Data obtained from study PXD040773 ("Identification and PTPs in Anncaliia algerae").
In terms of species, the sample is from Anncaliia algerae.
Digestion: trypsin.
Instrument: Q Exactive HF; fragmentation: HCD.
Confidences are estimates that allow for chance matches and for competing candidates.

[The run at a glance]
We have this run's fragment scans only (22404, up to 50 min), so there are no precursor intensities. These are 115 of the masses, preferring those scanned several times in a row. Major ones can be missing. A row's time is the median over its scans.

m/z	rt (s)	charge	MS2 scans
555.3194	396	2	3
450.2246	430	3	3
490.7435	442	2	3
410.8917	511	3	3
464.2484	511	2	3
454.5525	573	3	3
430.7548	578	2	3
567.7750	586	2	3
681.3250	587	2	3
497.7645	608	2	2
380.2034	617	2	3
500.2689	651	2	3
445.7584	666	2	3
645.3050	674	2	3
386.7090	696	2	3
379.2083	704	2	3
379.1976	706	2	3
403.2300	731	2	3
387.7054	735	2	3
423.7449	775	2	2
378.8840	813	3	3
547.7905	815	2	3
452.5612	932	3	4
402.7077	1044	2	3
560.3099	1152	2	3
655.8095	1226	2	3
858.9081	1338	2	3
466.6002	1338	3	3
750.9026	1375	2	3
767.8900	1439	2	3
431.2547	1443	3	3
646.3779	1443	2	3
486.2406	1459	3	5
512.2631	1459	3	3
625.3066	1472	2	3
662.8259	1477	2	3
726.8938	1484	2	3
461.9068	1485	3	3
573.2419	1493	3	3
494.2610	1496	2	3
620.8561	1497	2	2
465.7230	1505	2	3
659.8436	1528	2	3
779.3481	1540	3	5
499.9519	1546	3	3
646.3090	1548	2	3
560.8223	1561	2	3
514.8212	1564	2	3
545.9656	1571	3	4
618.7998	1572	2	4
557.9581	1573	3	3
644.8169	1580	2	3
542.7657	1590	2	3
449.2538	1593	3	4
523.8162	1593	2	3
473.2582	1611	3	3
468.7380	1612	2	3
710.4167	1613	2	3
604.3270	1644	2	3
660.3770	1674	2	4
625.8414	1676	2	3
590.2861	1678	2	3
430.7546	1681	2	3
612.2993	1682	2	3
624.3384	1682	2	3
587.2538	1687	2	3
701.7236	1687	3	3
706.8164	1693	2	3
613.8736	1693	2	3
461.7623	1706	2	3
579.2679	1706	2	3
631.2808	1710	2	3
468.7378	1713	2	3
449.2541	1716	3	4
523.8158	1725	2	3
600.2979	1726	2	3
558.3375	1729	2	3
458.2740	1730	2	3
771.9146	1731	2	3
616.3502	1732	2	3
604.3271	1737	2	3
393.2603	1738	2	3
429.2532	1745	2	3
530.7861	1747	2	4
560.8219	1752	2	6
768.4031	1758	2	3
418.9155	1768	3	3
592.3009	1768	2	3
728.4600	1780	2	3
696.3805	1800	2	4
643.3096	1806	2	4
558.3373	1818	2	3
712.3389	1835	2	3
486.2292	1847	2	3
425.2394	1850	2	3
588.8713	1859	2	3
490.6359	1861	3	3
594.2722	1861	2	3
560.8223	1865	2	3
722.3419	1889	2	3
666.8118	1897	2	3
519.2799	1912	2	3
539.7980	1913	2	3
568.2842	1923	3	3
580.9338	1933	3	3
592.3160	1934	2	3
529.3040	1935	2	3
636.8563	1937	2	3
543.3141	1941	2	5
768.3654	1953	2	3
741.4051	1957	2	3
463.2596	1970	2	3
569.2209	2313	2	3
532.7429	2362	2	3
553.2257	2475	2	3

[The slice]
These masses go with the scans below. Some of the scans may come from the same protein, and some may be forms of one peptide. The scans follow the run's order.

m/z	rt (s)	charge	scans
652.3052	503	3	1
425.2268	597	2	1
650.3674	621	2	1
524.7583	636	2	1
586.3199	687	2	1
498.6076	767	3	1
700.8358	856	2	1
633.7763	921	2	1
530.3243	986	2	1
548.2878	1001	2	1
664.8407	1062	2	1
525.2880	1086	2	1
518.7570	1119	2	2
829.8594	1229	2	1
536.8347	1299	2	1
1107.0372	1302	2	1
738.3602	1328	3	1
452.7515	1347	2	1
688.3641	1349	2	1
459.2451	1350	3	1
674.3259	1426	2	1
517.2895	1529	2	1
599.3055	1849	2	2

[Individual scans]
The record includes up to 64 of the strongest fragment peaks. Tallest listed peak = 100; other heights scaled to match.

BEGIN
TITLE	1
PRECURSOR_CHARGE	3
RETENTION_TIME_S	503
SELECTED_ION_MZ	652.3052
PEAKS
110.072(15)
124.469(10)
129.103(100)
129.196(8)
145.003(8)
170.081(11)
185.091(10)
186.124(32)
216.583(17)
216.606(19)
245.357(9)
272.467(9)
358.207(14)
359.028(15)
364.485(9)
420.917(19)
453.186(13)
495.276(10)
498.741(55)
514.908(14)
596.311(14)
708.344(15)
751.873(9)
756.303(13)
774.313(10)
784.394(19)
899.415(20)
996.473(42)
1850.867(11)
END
Match: SGGNHSSFGKPDSTTHGGPK, probability 90%
Ions assigned:
immonium H: 110.072
y1-H2O+: 129.103
int. GK: 186.124
y4+: 358.207
b5+: 453.186
y5+: 495.276
y10++: 498.741
y6+: 596.311
y14++: 708.344
y15++: 751.873
b8-H2O+: 756.303
b8+: 774.313
y8+: 784.394
y9+: 899.415
y10+: 996.473
y19-NH3+: 1850.867

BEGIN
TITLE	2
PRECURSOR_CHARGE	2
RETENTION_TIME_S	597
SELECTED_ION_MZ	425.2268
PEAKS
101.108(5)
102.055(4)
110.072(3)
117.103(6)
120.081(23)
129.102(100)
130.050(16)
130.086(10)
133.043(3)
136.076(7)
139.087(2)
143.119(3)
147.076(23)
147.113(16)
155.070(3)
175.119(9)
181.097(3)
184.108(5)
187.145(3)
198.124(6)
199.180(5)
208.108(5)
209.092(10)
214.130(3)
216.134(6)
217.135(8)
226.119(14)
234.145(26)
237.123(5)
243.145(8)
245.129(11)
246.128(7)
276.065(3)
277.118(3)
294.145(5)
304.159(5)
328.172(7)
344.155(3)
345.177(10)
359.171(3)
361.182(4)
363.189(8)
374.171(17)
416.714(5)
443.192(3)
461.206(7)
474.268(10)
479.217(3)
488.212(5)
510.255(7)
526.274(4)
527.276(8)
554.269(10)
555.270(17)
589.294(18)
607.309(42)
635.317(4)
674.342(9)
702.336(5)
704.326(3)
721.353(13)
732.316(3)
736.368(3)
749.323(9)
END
Match: KNPFESK, probability 99%
Ions assigned:
a1+: 101.108
immonium E: 102.055
immonium F: 120.081
y1-H2O+: 129.102
y1-NH3+: 130.086
y1+: 147.113
y2-H2O+: 216.134
b2-NH3+: 226.119
y2+: 234.145
b2+: 243.145
y5++: 304.159
y3-H2O+: 345.177
int. NPF: 359.171
y6++: 361.182
y3+: 363.189
int. PFE: 374.171
precursor-NH3++: 416.714
int. PFES: 461.206
int. NPFE: 488.212
y4+: 510.255
y5-H2O+: 589.294
y5+: 607.309
y6-NH3+: 704.326
y6+: 721.353

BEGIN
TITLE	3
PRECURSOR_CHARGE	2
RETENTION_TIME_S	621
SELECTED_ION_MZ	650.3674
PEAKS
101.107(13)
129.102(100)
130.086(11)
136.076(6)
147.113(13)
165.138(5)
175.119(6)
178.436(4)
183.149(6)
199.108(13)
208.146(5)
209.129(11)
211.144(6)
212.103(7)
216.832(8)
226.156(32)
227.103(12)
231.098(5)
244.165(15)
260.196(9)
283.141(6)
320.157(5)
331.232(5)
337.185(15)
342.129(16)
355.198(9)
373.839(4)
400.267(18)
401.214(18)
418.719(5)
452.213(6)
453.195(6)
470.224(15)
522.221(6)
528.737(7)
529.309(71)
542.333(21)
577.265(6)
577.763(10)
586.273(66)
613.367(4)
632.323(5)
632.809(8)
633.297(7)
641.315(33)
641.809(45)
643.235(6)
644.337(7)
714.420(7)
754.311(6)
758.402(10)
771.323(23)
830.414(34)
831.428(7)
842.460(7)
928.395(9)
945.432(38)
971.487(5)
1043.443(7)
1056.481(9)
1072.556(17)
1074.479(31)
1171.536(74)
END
Match: KVTEQTAPNALK, probability 90%
Ions assigned:
a1+: 101.107
y1-H2O+: 129.102
y1-NH3+: 130.086
y1+: 147.113
b2-NH3+: 211.144
y2+: 260.196
y3+: 331.232
y5+: 542.333
y6+: 613.367
y7+: 714.420
b7+: 758.402
y8+: 842.460
y10+: 1072.556

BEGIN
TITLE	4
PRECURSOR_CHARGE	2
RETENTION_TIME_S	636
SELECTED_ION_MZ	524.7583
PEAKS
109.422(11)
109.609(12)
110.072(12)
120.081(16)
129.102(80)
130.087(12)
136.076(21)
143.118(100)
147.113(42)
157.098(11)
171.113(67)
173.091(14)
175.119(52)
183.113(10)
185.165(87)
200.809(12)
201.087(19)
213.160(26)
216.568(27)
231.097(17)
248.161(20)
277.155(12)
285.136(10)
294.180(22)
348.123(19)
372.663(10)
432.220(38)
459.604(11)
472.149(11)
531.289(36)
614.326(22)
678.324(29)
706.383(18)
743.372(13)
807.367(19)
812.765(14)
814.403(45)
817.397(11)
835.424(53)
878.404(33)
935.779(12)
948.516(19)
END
Match: AVAEM(ox)VAADR, probability 99%
Ions assigned:
a2+: 143.118
b2+: 171.113
y1+: 175.119
int. AEM(ox): 348.123
y4+: 432.220
y5+: 531.289
y6-CH4SO+: 614.326
y6+: 678.324
y7-CH4SO+: 743.372
y7+: 807.367
y8-CH4SO+: 814.403
y8+: 878.404

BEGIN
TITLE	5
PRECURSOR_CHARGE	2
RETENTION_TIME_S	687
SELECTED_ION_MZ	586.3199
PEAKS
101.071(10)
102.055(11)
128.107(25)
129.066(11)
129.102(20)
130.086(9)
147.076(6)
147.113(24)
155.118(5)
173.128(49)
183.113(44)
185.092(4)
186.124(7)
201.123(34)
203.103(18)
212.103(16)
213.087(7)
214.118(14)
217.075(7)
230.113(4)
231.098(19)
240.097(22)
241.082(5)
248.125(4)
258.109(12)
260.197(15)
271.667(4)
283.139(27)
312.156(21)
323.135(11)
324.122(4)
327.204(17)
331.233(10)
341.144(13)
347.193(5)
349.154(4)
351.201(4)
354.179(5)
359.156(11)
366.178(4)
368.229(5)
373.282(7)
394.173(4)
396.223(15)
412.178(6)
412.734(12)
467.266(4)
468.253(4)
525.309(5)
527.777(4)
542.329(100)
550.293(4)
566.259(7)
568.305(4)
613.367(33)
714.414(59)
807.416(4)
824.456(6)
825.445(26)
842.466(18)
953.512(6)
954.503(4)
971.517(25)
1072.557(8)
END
Relative to scan 3, the neutral mass is about 128.10 Da lighter. Shared peaks include scan 3's y1+, y2+, y3+, y5+, y6+, y7+, y8+ and y10+.
Match: VTEQTAPNALK, probability 99%
Ions assigned:
immonium Q: 101.071
immonium E: 102.055
y1-H2O+: 129.102
y1-NH3+: 130.086
y1+: 147.113
a2+: 173.128
b2-H2O+: 183.113
b2+: 201.123
int. TE-CO: 203.103
int. PN: 212.103
int. TE-H2O: 213.087
int. QT: 230.113
int. TE: 231.098
int. EQ-H2O: 240.097
int. EQ: 258.109
y2+: 260.197
y5++: 271.667
int. APN: 283.139
b3-H2O+: 312.156
y3+: 331.233
int. TEQ-H2O: 341.144
int. APNA: 354.179
int. TEQ: 359.156
int. PNAL: 396.223
y8-H2O++: 412.734
y10-H2O++: 527.777
y5+: 542.329
y6+: 613.367
y7+: 714.414
y8-H2O+: 824.456
y8-NH3+: 825.445
y8+: 842.466
y9-H2O+: 953.512
y9+: 971.517
y10+: 1072.557

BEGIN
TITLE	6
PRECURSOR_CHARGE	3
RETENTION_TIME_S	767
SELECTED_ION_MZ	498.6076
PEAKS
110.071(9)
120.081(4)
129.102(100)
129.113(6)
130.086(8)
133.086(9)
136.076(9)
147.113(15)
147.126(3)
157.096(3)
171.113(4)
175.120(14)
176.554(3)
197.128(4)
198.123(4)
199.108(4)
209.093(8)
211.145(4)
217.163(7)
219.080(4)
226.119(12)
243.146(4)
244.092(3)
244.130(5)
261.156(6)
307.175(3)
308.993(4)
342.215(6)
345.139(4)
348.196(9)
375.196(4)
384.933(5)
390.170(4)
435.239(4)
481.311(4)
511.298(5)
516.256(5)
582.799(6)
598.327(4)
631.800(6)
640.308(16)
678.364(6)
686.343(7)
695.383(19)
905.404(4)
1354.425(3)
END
Match: NKVTAGDIPSHLNK, probability 99%
Ions assigned:
immonium H: 110.071
y1-H2O+: 129.102
y1-NH3+: 130.086
y1+: 147.113
b2-NH3+: 226.119
b2+: 243.146
int. AGD: 244.092
y2-NH3+: 244.130
y2+: 261.156
b3+: 342.215
int. TAGD: 345.139
y6++: 348.196
int. IPSH: 435.239
y4+: 511.298
y5+: 598.327
y6-NH3+: 678.364
b7+: 686.343
y6+: 695.383

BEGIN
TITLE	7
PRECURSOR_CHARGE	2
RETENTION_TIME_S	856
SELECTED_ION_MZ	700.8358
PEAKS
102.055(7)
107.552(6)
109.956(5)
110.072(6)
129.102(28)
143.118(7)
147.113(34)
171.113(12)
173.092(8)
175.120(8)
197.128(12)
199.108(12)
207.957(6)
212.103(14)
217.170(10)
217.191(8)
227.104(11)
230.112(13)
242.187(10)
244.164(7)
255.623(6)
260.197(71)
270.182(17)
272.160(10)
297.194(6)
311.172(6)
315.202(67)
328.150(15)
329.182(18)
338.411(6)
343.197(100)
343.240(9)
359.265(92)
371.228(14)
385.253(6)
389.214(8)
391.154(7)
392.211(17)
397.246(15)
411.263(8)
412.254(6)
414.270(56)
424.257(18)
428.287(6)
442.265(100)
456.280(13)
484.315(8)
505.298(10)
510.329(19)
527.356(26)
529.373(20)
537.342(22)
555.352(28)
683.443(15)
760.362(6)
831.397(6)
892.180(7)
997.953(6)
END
Match: TPEIEAAANDAGNK, probability 90%
Ions assigned:
immonium E: 102.055
y1-H2O+: 129.102
y1+: 147.113
a2+: 171.113
b2+: 199.108
b3+: 328.150
y4+: 389.214
y8+: 760.362
y9+: 831.397

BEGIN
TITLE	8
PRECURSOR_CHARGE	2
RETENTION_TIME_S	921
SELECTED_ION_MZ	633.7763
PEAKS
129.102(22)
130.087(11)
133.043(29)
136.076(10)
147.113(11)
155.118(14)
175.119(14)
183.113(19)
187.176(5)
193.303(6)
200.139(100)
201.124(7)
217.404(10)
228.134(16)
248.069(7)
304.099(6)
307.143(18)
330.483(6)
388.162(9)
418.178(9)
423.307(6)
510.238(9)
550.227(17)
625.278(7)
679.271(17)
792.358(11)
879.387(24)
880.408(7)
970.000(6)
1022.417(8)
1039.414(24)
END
Match: NLC(cam)SLENEC(cam)K, probability 99%
Ions assigned:
y1-H2O+: 129.102
y1-NH3+: 130.087
immonium C(cam): 133.043
y1+: 147.113
int. SL-H2O: 183.113
a2+: 200.139
int. SL: 201.124
b2+: 228.134
int. C(cam)S: 248.069
y2+: 307.143
b3+: 388.162
y3-H2O+: 418.178
y4+: 550.227
y5+: 679.271
y6+: 792.358
y7+: 879.387
y8+: 1039.414

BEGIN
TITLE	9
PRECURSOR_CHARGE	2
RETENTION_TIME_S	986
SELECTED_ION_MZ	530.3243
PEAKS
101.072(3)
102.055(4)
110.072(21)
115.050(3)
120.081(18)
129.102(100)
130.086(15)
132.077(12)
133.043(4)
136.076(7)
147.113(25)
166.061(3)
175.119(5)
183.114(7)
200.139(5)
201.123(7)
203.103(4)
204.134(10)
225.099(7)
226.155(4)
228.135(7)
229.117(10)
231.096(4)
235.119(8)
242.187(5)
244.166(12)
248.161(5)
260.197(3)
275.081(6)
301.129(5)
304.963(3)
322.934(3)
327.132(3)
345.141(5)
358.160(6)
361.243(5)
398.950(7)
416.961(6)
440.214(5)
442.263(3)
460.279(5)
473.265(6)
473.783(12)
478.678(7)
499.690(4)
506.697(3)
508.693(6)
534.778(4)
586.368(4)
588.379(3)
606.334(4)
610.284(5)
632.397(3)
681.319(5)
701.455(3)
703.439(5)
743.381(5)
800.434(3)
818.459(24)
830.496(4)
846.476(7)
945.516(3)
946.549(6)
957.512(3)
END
Match: IKDAASILTK, probability 95%
Ions assigned:
y1-H2O+: 129.102
y1-NH3+: 130.086
y1+: 147.113
b2+: 242.187
y2+: 248.161
int. DAAS: 345.141
y3+: 361.243
y9++: 473.783
y6+: 632.397
y7+: 703.439
y8+: 818.459
y9+: 946.549

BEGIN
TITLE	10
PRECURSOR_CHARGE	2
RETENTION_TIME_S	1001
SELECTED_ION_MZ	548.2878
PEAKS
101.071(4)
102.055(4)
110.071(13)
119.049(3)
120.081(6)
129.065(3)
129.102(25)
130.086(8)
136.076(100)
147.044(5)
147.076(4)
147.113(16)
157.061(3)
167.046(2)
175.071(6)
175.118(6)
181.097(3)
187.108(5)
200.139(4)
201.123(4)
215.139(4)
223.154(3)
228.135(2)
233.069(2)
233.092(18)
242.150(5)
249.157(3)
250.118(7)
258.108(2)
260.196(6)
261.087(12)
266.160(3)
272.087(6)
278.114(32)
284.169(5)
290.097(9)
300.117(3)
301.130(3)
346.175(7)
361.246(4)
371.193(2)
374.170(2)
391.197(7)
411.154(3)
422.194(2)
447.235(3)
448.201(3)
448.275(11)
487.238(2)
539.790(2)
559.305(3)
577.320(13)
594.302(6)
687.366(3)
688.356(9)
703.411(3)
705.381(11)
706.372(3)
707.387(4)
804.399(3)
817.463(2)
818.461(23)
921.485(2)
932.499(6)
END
Match: YNLQESTLK, probability 99%
Ions assigned:
immonium Q: 101.071
immonium E: 102.055
y1-H2O+: 129.102
y1-NH3+: 130.086
immonium Y: 136.076
y1+: 147.113
int. NL-CO: 200.139
int. TL: 215.139
int. NL: 228.135
int. LQ: 242.150
a2+: 250.118
int. QE: 258.108
y2+: 260.196
b2-NH3+: 261.087
b2+: 278.114
y3+: 361.246
int. LQE: 371.193
b3-NH3+: 374.170
b3+: 391.197
y4+: 448.275
y5-H2O+: 559.305
y5+: 577.320
y6-H2O+: 687.366
y6-NH3+: 688.356
y6+: 705.381
y7+: 818.461
y8+: 932.499

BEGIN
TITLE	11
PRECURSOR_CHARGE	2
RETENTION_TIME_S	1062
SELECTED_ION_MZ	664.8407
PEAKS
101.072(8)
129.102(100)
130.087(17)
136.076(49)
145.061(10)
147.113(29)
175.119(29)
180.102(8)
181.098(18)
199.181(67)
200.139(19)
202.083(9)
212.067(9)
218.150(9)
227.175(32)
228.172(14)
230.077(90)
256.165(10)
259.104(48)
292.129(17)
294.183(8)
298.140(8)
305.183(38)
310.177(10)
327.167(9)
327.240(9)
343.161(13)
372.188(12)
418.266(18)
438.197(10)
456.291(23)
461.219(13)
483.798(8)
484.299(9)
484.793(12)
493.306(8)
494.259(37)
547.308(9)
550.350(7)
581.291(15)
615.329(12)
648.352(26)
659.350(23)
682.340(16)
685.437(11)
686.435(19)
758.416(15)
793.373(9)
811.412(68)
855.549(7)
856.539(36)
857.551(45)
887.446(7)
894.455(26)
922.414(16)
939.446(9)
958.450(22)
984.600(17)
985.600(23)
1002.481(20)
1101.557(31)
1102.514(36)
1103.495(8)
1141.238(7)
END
Match: ILYQETSPSYK, probability 99%
Ions assigned:
immonium Q: 101.072
y1-H2O+: 129.102
y1-NH3+: 130.087
immonium Y: 136.076
y1+: 147.113
a2+: 199.181
b2+: 227.175
y2+: 310.177
y8-H2O++: 461.219
y4+: 494.259
y5+: 581.291
y6+: 682.340
y7-H2O+: 793.373
y8-NH3+: 922.414
y8+: 939.446
b9-NH3+: 1002.481
y9+: 1102.514

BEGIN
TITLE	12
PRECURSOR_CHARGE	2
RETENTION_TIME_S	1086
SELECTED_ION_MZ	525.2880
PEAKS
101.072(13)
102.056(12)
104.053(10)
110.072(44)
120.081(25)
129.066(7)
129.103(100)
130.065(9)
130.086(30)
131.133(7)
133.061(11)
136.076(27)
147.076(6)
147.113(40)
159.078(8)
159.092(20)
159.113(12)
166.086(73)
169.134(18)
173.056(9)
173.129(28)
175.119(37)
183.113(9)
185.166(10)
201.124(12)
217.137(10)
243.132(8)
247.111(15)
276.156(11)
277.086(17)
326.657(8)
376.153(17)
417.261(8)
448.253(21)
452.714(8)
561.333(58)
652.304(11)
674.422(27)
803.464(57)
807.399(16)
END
Match: VM(ox)EIISSVR, probability 99%
Ions assigned:
immonium E: 102.056
immonium M: 104.053
y1+: 175.119
b2-CH4SO+: 183.113
b2+: 247.111
b3+: 376.153
y4+: 448.253
y5+: 561.333
y6+: 674.422
y7+: 803.464

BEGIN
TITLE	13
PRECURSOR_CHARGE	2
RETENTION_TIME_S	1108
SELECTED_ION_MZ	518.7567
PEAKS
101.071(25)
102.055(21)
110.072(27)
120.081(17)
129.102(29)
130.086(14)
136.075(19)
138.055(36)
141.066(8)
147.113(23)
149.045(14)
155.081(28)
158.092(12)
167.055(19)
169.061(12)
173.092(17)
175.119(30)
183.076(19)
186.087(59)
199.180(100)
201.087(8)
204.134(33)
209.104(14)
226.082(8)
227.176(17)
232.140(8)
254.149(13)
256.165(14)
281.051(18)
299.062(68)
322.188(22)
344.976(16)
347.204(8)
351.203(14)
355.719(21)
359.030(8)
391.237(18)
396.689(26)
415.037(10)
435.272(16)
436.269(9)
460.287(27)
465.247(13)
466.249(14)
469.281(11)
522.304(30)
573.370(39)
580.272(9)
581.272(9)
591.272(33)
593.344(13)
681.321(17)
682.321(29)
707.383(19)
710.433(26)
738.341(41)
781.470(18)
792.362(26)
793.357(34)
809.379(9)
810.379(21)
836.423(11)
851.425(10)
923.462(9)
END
Match: ANIFTEEGR, probability 99%
Ions assigned:
immonium E: 102.055
immonium F: 120.081
a2+: 158.092
b2-NH3+: 169.061
y1+: 175.119
b2+: 186.087
y2+: 232.140
y5+: 591.272
y6+: 738.341
y7+: 851.425

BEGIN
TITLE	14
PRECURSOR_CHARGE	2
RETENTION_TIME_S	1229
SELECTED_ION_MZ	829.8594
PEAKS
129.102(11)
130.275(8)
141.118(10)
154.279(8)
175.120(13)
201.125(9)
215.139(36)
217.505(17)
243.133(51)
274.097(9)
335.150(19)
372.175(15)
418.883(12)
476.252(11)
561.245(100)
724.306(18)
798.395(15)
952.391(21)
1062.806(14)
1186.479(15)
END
Match: LEETSFNNYPEC(cam)R, probability 99%
Ions assigned:
y1+: 175.120
a2+: 215.139
b2+: 243.133
y2+: 335.150
b3+: 372.175
y4+: 561.245
y5+: 724.306
y7+: 952.391
y9+: 1186.479

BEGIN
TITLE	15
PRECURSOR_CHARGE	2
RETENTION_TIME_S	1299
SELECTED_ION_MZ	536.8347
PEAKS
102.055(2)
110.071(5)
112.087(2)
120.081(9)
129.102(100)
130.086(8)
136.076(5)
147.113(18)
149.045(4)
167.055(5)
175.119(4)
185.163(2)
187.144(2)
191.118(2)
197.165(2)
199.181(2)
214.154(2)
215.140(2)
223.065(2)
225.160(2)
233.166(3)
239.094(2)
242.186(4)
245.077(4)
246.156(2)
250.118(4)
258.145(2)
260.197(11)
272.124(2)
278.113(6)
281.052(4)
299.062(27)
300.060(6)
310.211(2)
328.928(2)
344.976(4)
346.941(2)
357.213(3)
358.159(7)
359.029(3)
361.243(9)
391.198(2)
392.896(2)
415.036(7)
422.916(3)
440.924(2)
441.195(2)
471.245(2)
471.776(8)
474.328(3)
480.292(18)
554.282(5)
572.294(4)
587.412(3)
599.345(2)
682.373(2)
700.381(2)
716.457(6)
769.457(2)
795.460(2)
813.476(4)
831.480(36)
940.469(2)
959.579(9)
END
Match: IKDELLTLK, probability 99%
Ions assigned:
immonium E: 102.055
y1-H2O+: 129.102
y1-NH3+: 130.086
y1+: 147.113
b2-NH3+: 225.160
b2+: 242.186
y2+: 260.197
b3+: 357.213
int. DEL: 358.159
y3+: 361.243
int. DELL: 471.245
y8-NH3++: 471.776
y4+: 474.328
y8++: 480.292
y5+: 587.412
b5+: 599.345
y6+: 716.457
b7-H2O+: 795.460
b7+: 813.476
y7+: 831.480
y8+: 959.579

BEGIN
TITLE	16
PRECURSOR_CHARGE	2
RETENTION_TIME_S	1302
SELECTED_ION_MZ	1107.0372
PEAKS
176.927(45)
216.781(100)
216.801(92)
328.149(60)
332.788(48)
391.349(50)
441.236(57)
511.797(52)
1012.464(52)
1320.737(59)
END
Match: TPEIEAAANDAGNKAEADALNK, probability 60%
Ions assigned:
b3+: 328.149
b4+: 441.236
b10+: 1012.464

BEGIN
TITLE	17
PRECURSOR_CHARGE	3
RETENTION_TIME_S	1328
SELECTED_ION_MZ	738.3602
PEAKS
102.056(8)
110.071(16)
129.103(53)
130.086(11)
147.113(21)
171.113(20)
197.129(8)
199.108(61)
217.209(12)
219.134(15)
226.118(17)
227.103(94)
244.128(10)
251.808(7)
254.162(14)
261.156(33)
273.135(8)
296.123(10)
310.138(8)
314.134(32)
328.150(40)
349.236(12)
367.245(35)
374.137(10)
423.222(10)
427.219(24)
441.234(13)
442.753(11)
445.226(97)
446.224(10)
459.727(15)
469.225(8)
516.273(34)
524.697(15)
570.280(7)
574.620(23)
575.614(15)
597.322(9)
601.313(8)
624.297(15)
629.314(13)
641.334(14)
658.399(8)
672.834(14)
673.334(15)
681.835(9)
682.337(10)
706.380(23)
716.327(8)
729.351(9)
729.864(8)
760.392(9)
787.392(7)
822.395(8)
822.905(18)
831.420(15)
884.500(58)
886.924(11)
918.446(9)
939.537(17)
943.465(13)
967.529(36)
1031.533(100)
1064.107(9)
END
Compared with scan 7, this peptide measures about 812.40 Da heavier. Recurring here: that scan's b2+, b3+ and y1+.
Match: TPEIEAAANDAGNKAEADALNK, probability 90%
Ions assigned:
immonium E: 102.056
y1-H2O+: 129.103
y1-NH3+: 130.086
y1+: 147.113
a2+: 171.113
b2+: 199.108
y2-NH3+: 244.128
y2+: 261.156
b3-H2O+: 310.138
b3+: 328.150
b4-H2O+: 423.222
b4+: 441.234
int. PEIE: 469.225
b5+: 570.280
y12++: 601.313
y19+++: 629.314
y17++: 822.395
y8+: 831.420
y18++: 886.924
y19++: 943.465

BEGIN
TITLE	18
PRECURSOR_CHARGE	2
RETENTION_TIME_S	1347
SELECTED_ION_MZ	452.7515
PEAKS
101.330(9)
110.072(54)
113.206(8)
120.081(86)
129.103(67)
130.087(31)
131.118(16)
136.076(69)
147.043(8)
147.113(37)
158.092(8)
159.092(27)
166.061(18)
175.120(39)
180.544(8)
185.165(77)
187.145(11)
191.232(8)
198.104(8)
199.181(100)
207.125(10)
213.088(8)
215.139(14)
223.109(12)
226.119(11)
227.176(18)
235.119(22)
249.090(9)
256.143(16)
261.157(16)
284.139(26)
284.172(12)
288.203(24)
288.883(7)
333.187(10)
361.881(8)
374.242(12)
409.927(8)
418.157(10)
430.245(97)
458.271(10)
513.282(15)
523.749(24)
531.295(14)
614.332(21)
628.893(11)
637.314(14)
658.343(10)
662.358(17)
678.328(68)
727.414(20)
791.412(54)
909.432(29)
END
Match: ILM(ox)TPWK, probability 99%
Ions assigned:
y1-H2O+: 129.103
y1-NH3+: 130.087
y1+: 147.113
immonium W: 159.092
a2+: 199.181
b2+: 227.176
y3+: 430.245
y4-H2O+: 513.282
y4+: 531.295
y5-CH4SO+: 614.332
y5+: 678.328
y6-CH4SO+: 727.414
y6+: 791.412

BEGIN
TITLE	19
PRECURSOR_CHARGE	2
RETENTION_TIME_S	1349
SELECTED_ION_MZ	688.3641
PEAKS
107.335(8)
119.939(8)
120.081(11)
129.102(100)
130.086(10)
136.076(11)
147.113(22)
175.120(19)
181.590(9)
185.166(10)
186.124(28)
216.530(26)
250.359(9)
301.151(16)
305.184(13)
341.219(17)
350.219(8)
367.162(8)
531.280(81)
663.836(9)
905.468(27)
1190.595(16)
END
Match: GKDGIFNIPESAK, probability 99%
Ions assigned:
immonium F: 120.081
y1-H2O+: 129.102
y1-NH3+: 130.086
y1+: 147.113
b2+: 186.124
b3+: 301.151
y3+: 305.184
y5+: 531.280
y8+: 905.468
y11+: 1190.595

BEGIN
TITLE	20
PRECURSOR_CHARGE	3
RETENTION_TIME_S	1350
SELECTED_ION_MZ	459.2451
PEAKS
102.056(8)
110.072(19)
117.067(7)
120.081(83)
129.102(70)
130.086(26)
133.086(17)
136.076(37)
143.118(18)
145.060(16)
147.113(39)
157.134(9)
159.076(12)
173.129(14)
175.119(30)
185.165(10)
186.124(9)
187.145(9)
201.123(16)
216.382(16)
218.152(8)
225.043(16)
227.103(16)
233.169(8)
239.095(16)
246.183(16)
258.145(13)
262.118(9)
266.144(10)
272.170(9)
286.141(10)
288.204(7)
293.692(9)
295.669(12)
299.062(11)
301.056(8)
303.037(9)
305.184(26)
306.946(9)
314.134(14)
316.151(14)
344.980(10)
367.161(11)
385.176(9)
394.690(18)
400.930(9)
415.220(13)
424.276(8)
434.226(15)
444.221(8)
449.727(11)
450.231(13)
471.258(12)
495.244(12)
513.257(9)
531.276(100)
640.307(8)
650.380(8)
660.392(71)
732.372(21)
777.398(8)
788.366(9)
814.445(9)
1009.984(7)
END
The same neutral mass as scan 19, in a different charge state and at about the same time. Shared peaks include scan 19's b2+, y1+, y3+ and y5+.
Match: GKDGIFNIPESAK, probability 99%
Ions assigned:
immonium E: 102.056
immonium F: 120.081
y1-H2O+: 129.102
y1-NH3+: 130.086
y1+: 147.113
b2+: 186.124
y2-NH3+: 201.123
y2+: 218.152
y5++: 266.144
int. DGI: 286.141
y3+: 305.184
int. PES: 314.134
int. PESA: 385.176
y4+: 434.226
b5+: 471.258
y5+: 531.276
b7+: 732.372

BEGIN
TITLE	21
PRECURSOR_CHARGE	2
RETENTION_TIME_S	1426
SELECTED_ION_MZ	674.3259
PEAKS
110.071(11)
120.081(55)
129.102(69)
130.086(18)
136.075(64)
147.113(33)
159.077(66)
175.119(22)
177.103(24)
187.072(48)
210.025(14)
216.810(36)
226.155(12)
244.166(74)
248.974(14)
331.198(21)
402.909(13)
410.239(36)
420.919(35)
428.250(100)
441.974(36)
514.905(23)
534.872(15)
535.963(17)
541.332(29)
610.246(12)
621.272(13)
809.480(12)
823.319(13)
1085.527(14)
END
Match: DASGSEM(ox)LLPSPK, probability 99%
Ions assigned:
y1-H2O+: 129.102
y1-NH3+: 130.086
y1+: 147.113
a2+: 159.077
b2+: 187.072
y2-H2O+: 226.155
y2+: 244.166
y3+: 331.198
y4-H2O+: 410.239
y4+: 428.250
y5+: 541.332

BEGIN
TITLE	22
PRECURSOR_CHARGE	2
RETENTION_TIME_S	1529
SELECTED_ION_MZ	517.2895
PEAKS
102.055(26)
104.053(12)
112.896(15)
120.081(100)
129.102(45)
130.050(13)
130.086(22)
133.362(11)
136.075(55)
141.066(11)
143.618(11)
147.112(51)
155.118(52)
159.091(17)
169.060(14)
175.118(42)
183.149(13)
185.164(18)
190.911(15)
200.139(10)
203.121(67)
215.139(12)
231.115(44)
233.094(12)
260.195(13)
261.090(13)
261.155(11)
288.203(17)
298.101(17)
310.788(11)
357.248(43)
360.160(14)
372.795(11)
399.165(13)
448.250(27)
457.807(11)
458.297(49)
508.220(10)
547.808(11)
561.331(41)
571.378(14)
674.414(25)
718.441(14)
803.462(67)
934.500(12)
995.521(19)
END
Relative to scan 12, this peptide measures about 16.00 Da lighter. Shared peaks include scan 12's y1+, y4+, y5+, y6+ and y7+. Shifted by that mass: that scan's b2+ to 231.115, b3+ to 360.160.
Match: VMEIISSVR, probability 99%
Ions assigned:
immonium E: 102.055
immonium M: 104.053
y1+: 175.118
a2+: 203.121
b2+: 231.115
b3+: 360.160
y4+: 448.250
y5+: 561.331
y6+: 674.414
y7+: 803.462
y8+: 934.500

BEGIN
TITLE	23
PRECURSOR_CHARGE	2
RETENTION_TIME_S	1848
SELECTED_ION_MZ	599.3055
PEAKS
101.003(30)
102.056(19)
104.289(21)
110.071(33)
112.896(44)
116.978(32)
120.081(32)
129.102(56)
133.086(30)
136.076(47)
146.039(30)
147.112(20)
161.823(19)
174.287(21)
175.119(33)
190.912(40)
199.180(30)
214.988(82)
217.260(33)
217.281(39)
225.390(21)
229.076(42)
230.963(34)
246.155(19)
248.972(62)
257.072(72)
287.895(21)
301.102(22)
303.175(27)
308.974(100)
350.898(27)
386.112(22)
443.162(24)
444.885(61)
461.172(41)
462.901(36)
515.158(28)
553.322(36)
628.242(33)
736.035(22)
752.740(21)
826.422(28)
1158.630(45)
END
Match: unassigned

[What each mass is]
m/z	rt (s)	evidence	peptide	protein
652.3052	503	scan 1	SGGNHSSFGKPDSTTHGGPK	Bromo domain-containing protein (A0A059EYC7)
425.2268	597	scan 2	KNPFESK	Bromo domain-containing protein (A0A059EYC7)
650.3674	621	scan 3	KVTEQTAPNALK	Bromo domain-containing protein (A0A059EYC7)
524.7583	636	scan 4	AVAEM(ox)VAADR	Bromo domain-containing protein (A0A059EYC7)
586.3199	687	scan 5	VTEQTAPNALK	Bromo domain-containing protein (A0A059EYC7)
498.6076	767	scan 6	NKVTAGDIPSHLNK	Bromo domain-containing protein (A0A059EYC7)
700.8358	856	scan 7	TPEIEAAANDAGNK	Bromo domain-containing protein (A0A059EYC7)
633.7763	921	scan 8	NLC(cam)SLENEC(cam)K	SUN domain-containing protein (A0A059EYC0)
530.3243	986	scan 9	IKDAASILTK	Bromo domain-containing protein (A0A059EYC7)
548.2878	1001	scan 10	YNLQESTLK	Proteasome alpha-type subunits domain-containing protein (A0A059F5R7)
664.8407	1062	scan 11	ILYQETSPSYK	SUN domain-containing protein (A0A059EYC0)
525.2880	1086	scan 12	VM(ox)EIISSVR	Proteasome alpha-type subunits domain-containing protein (A0A059F5R7)
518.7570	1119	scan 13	ANIFTEEGR	Proteasome alpha-type subunits domain-containing protein (A0A059F5R7)
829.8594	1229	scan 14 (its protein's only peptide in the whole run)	LEETSFNNYPEC(cam)R	Phosphatidylinositol transfer protein N-terminal domain-containing protein (A0A059F420) (rests on one peptide)
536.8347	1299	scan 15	IKDELLTLK	SUN domain-containing protein (A0A059EYC0)
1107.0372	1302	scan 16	TPEIEAAANDAGNKAEADALNK (uncertain)	Bromo domain-containing protein (A0A059EYC7), if the peptide is right
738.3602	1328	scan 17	TPEIEAAANDAGNKAEADALNK	Bromo domain-containing protein (A0A059EYC7)
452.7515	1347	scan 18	ILM(ox)TPWK	Bromo domain-containing protein (A0A059EYC7)
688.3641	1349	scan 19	GKDGIFNIPESAK	Bromo domain-containing protein (A0A059EYC7)
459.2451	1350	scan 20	GKDGIFNIPESAK	Bromo domain-containing protein (A0A059EYC7)
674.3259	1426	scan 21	DASGSEM(ox)LLPSPK	Bromo domain-containing protein (A0A059EYC7)
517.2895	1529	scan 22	VMEIISSVR	Proteasome alpha-type subunits domain-containing protein (A0A059F5R7)
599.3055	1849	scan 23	not assigned	-

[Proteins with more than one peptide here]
- Scans 1, 2, 3, 4, 5, 6, 7, 9, 17, 18, 19, 20 and 21: 12 peptides of Bromo domain-containing protein (H312_02738, A0A059EYC7). These scans cover residues 62-81, 95-104, 310-331, 686-699, 702-714, 765-777, 807-813, 934-950 and 1139-1150 of its 1156 residues. Scan 16 may belong here too.
- Scans 8, 11 and 15: 3 peptides of SUN domain-containing protein (H312_02693, A0A059EYC0). These scans cover residues 111-119 and 124-144 of its 257 residues.
- Scans 10, 12, 13 and 22: 3 peptides of Proteasome alpha-type subunits domain-containing protein (H312_00339, A0A059F5R7). These scans cover residues 8-16 and 179-196 of its 236 residues.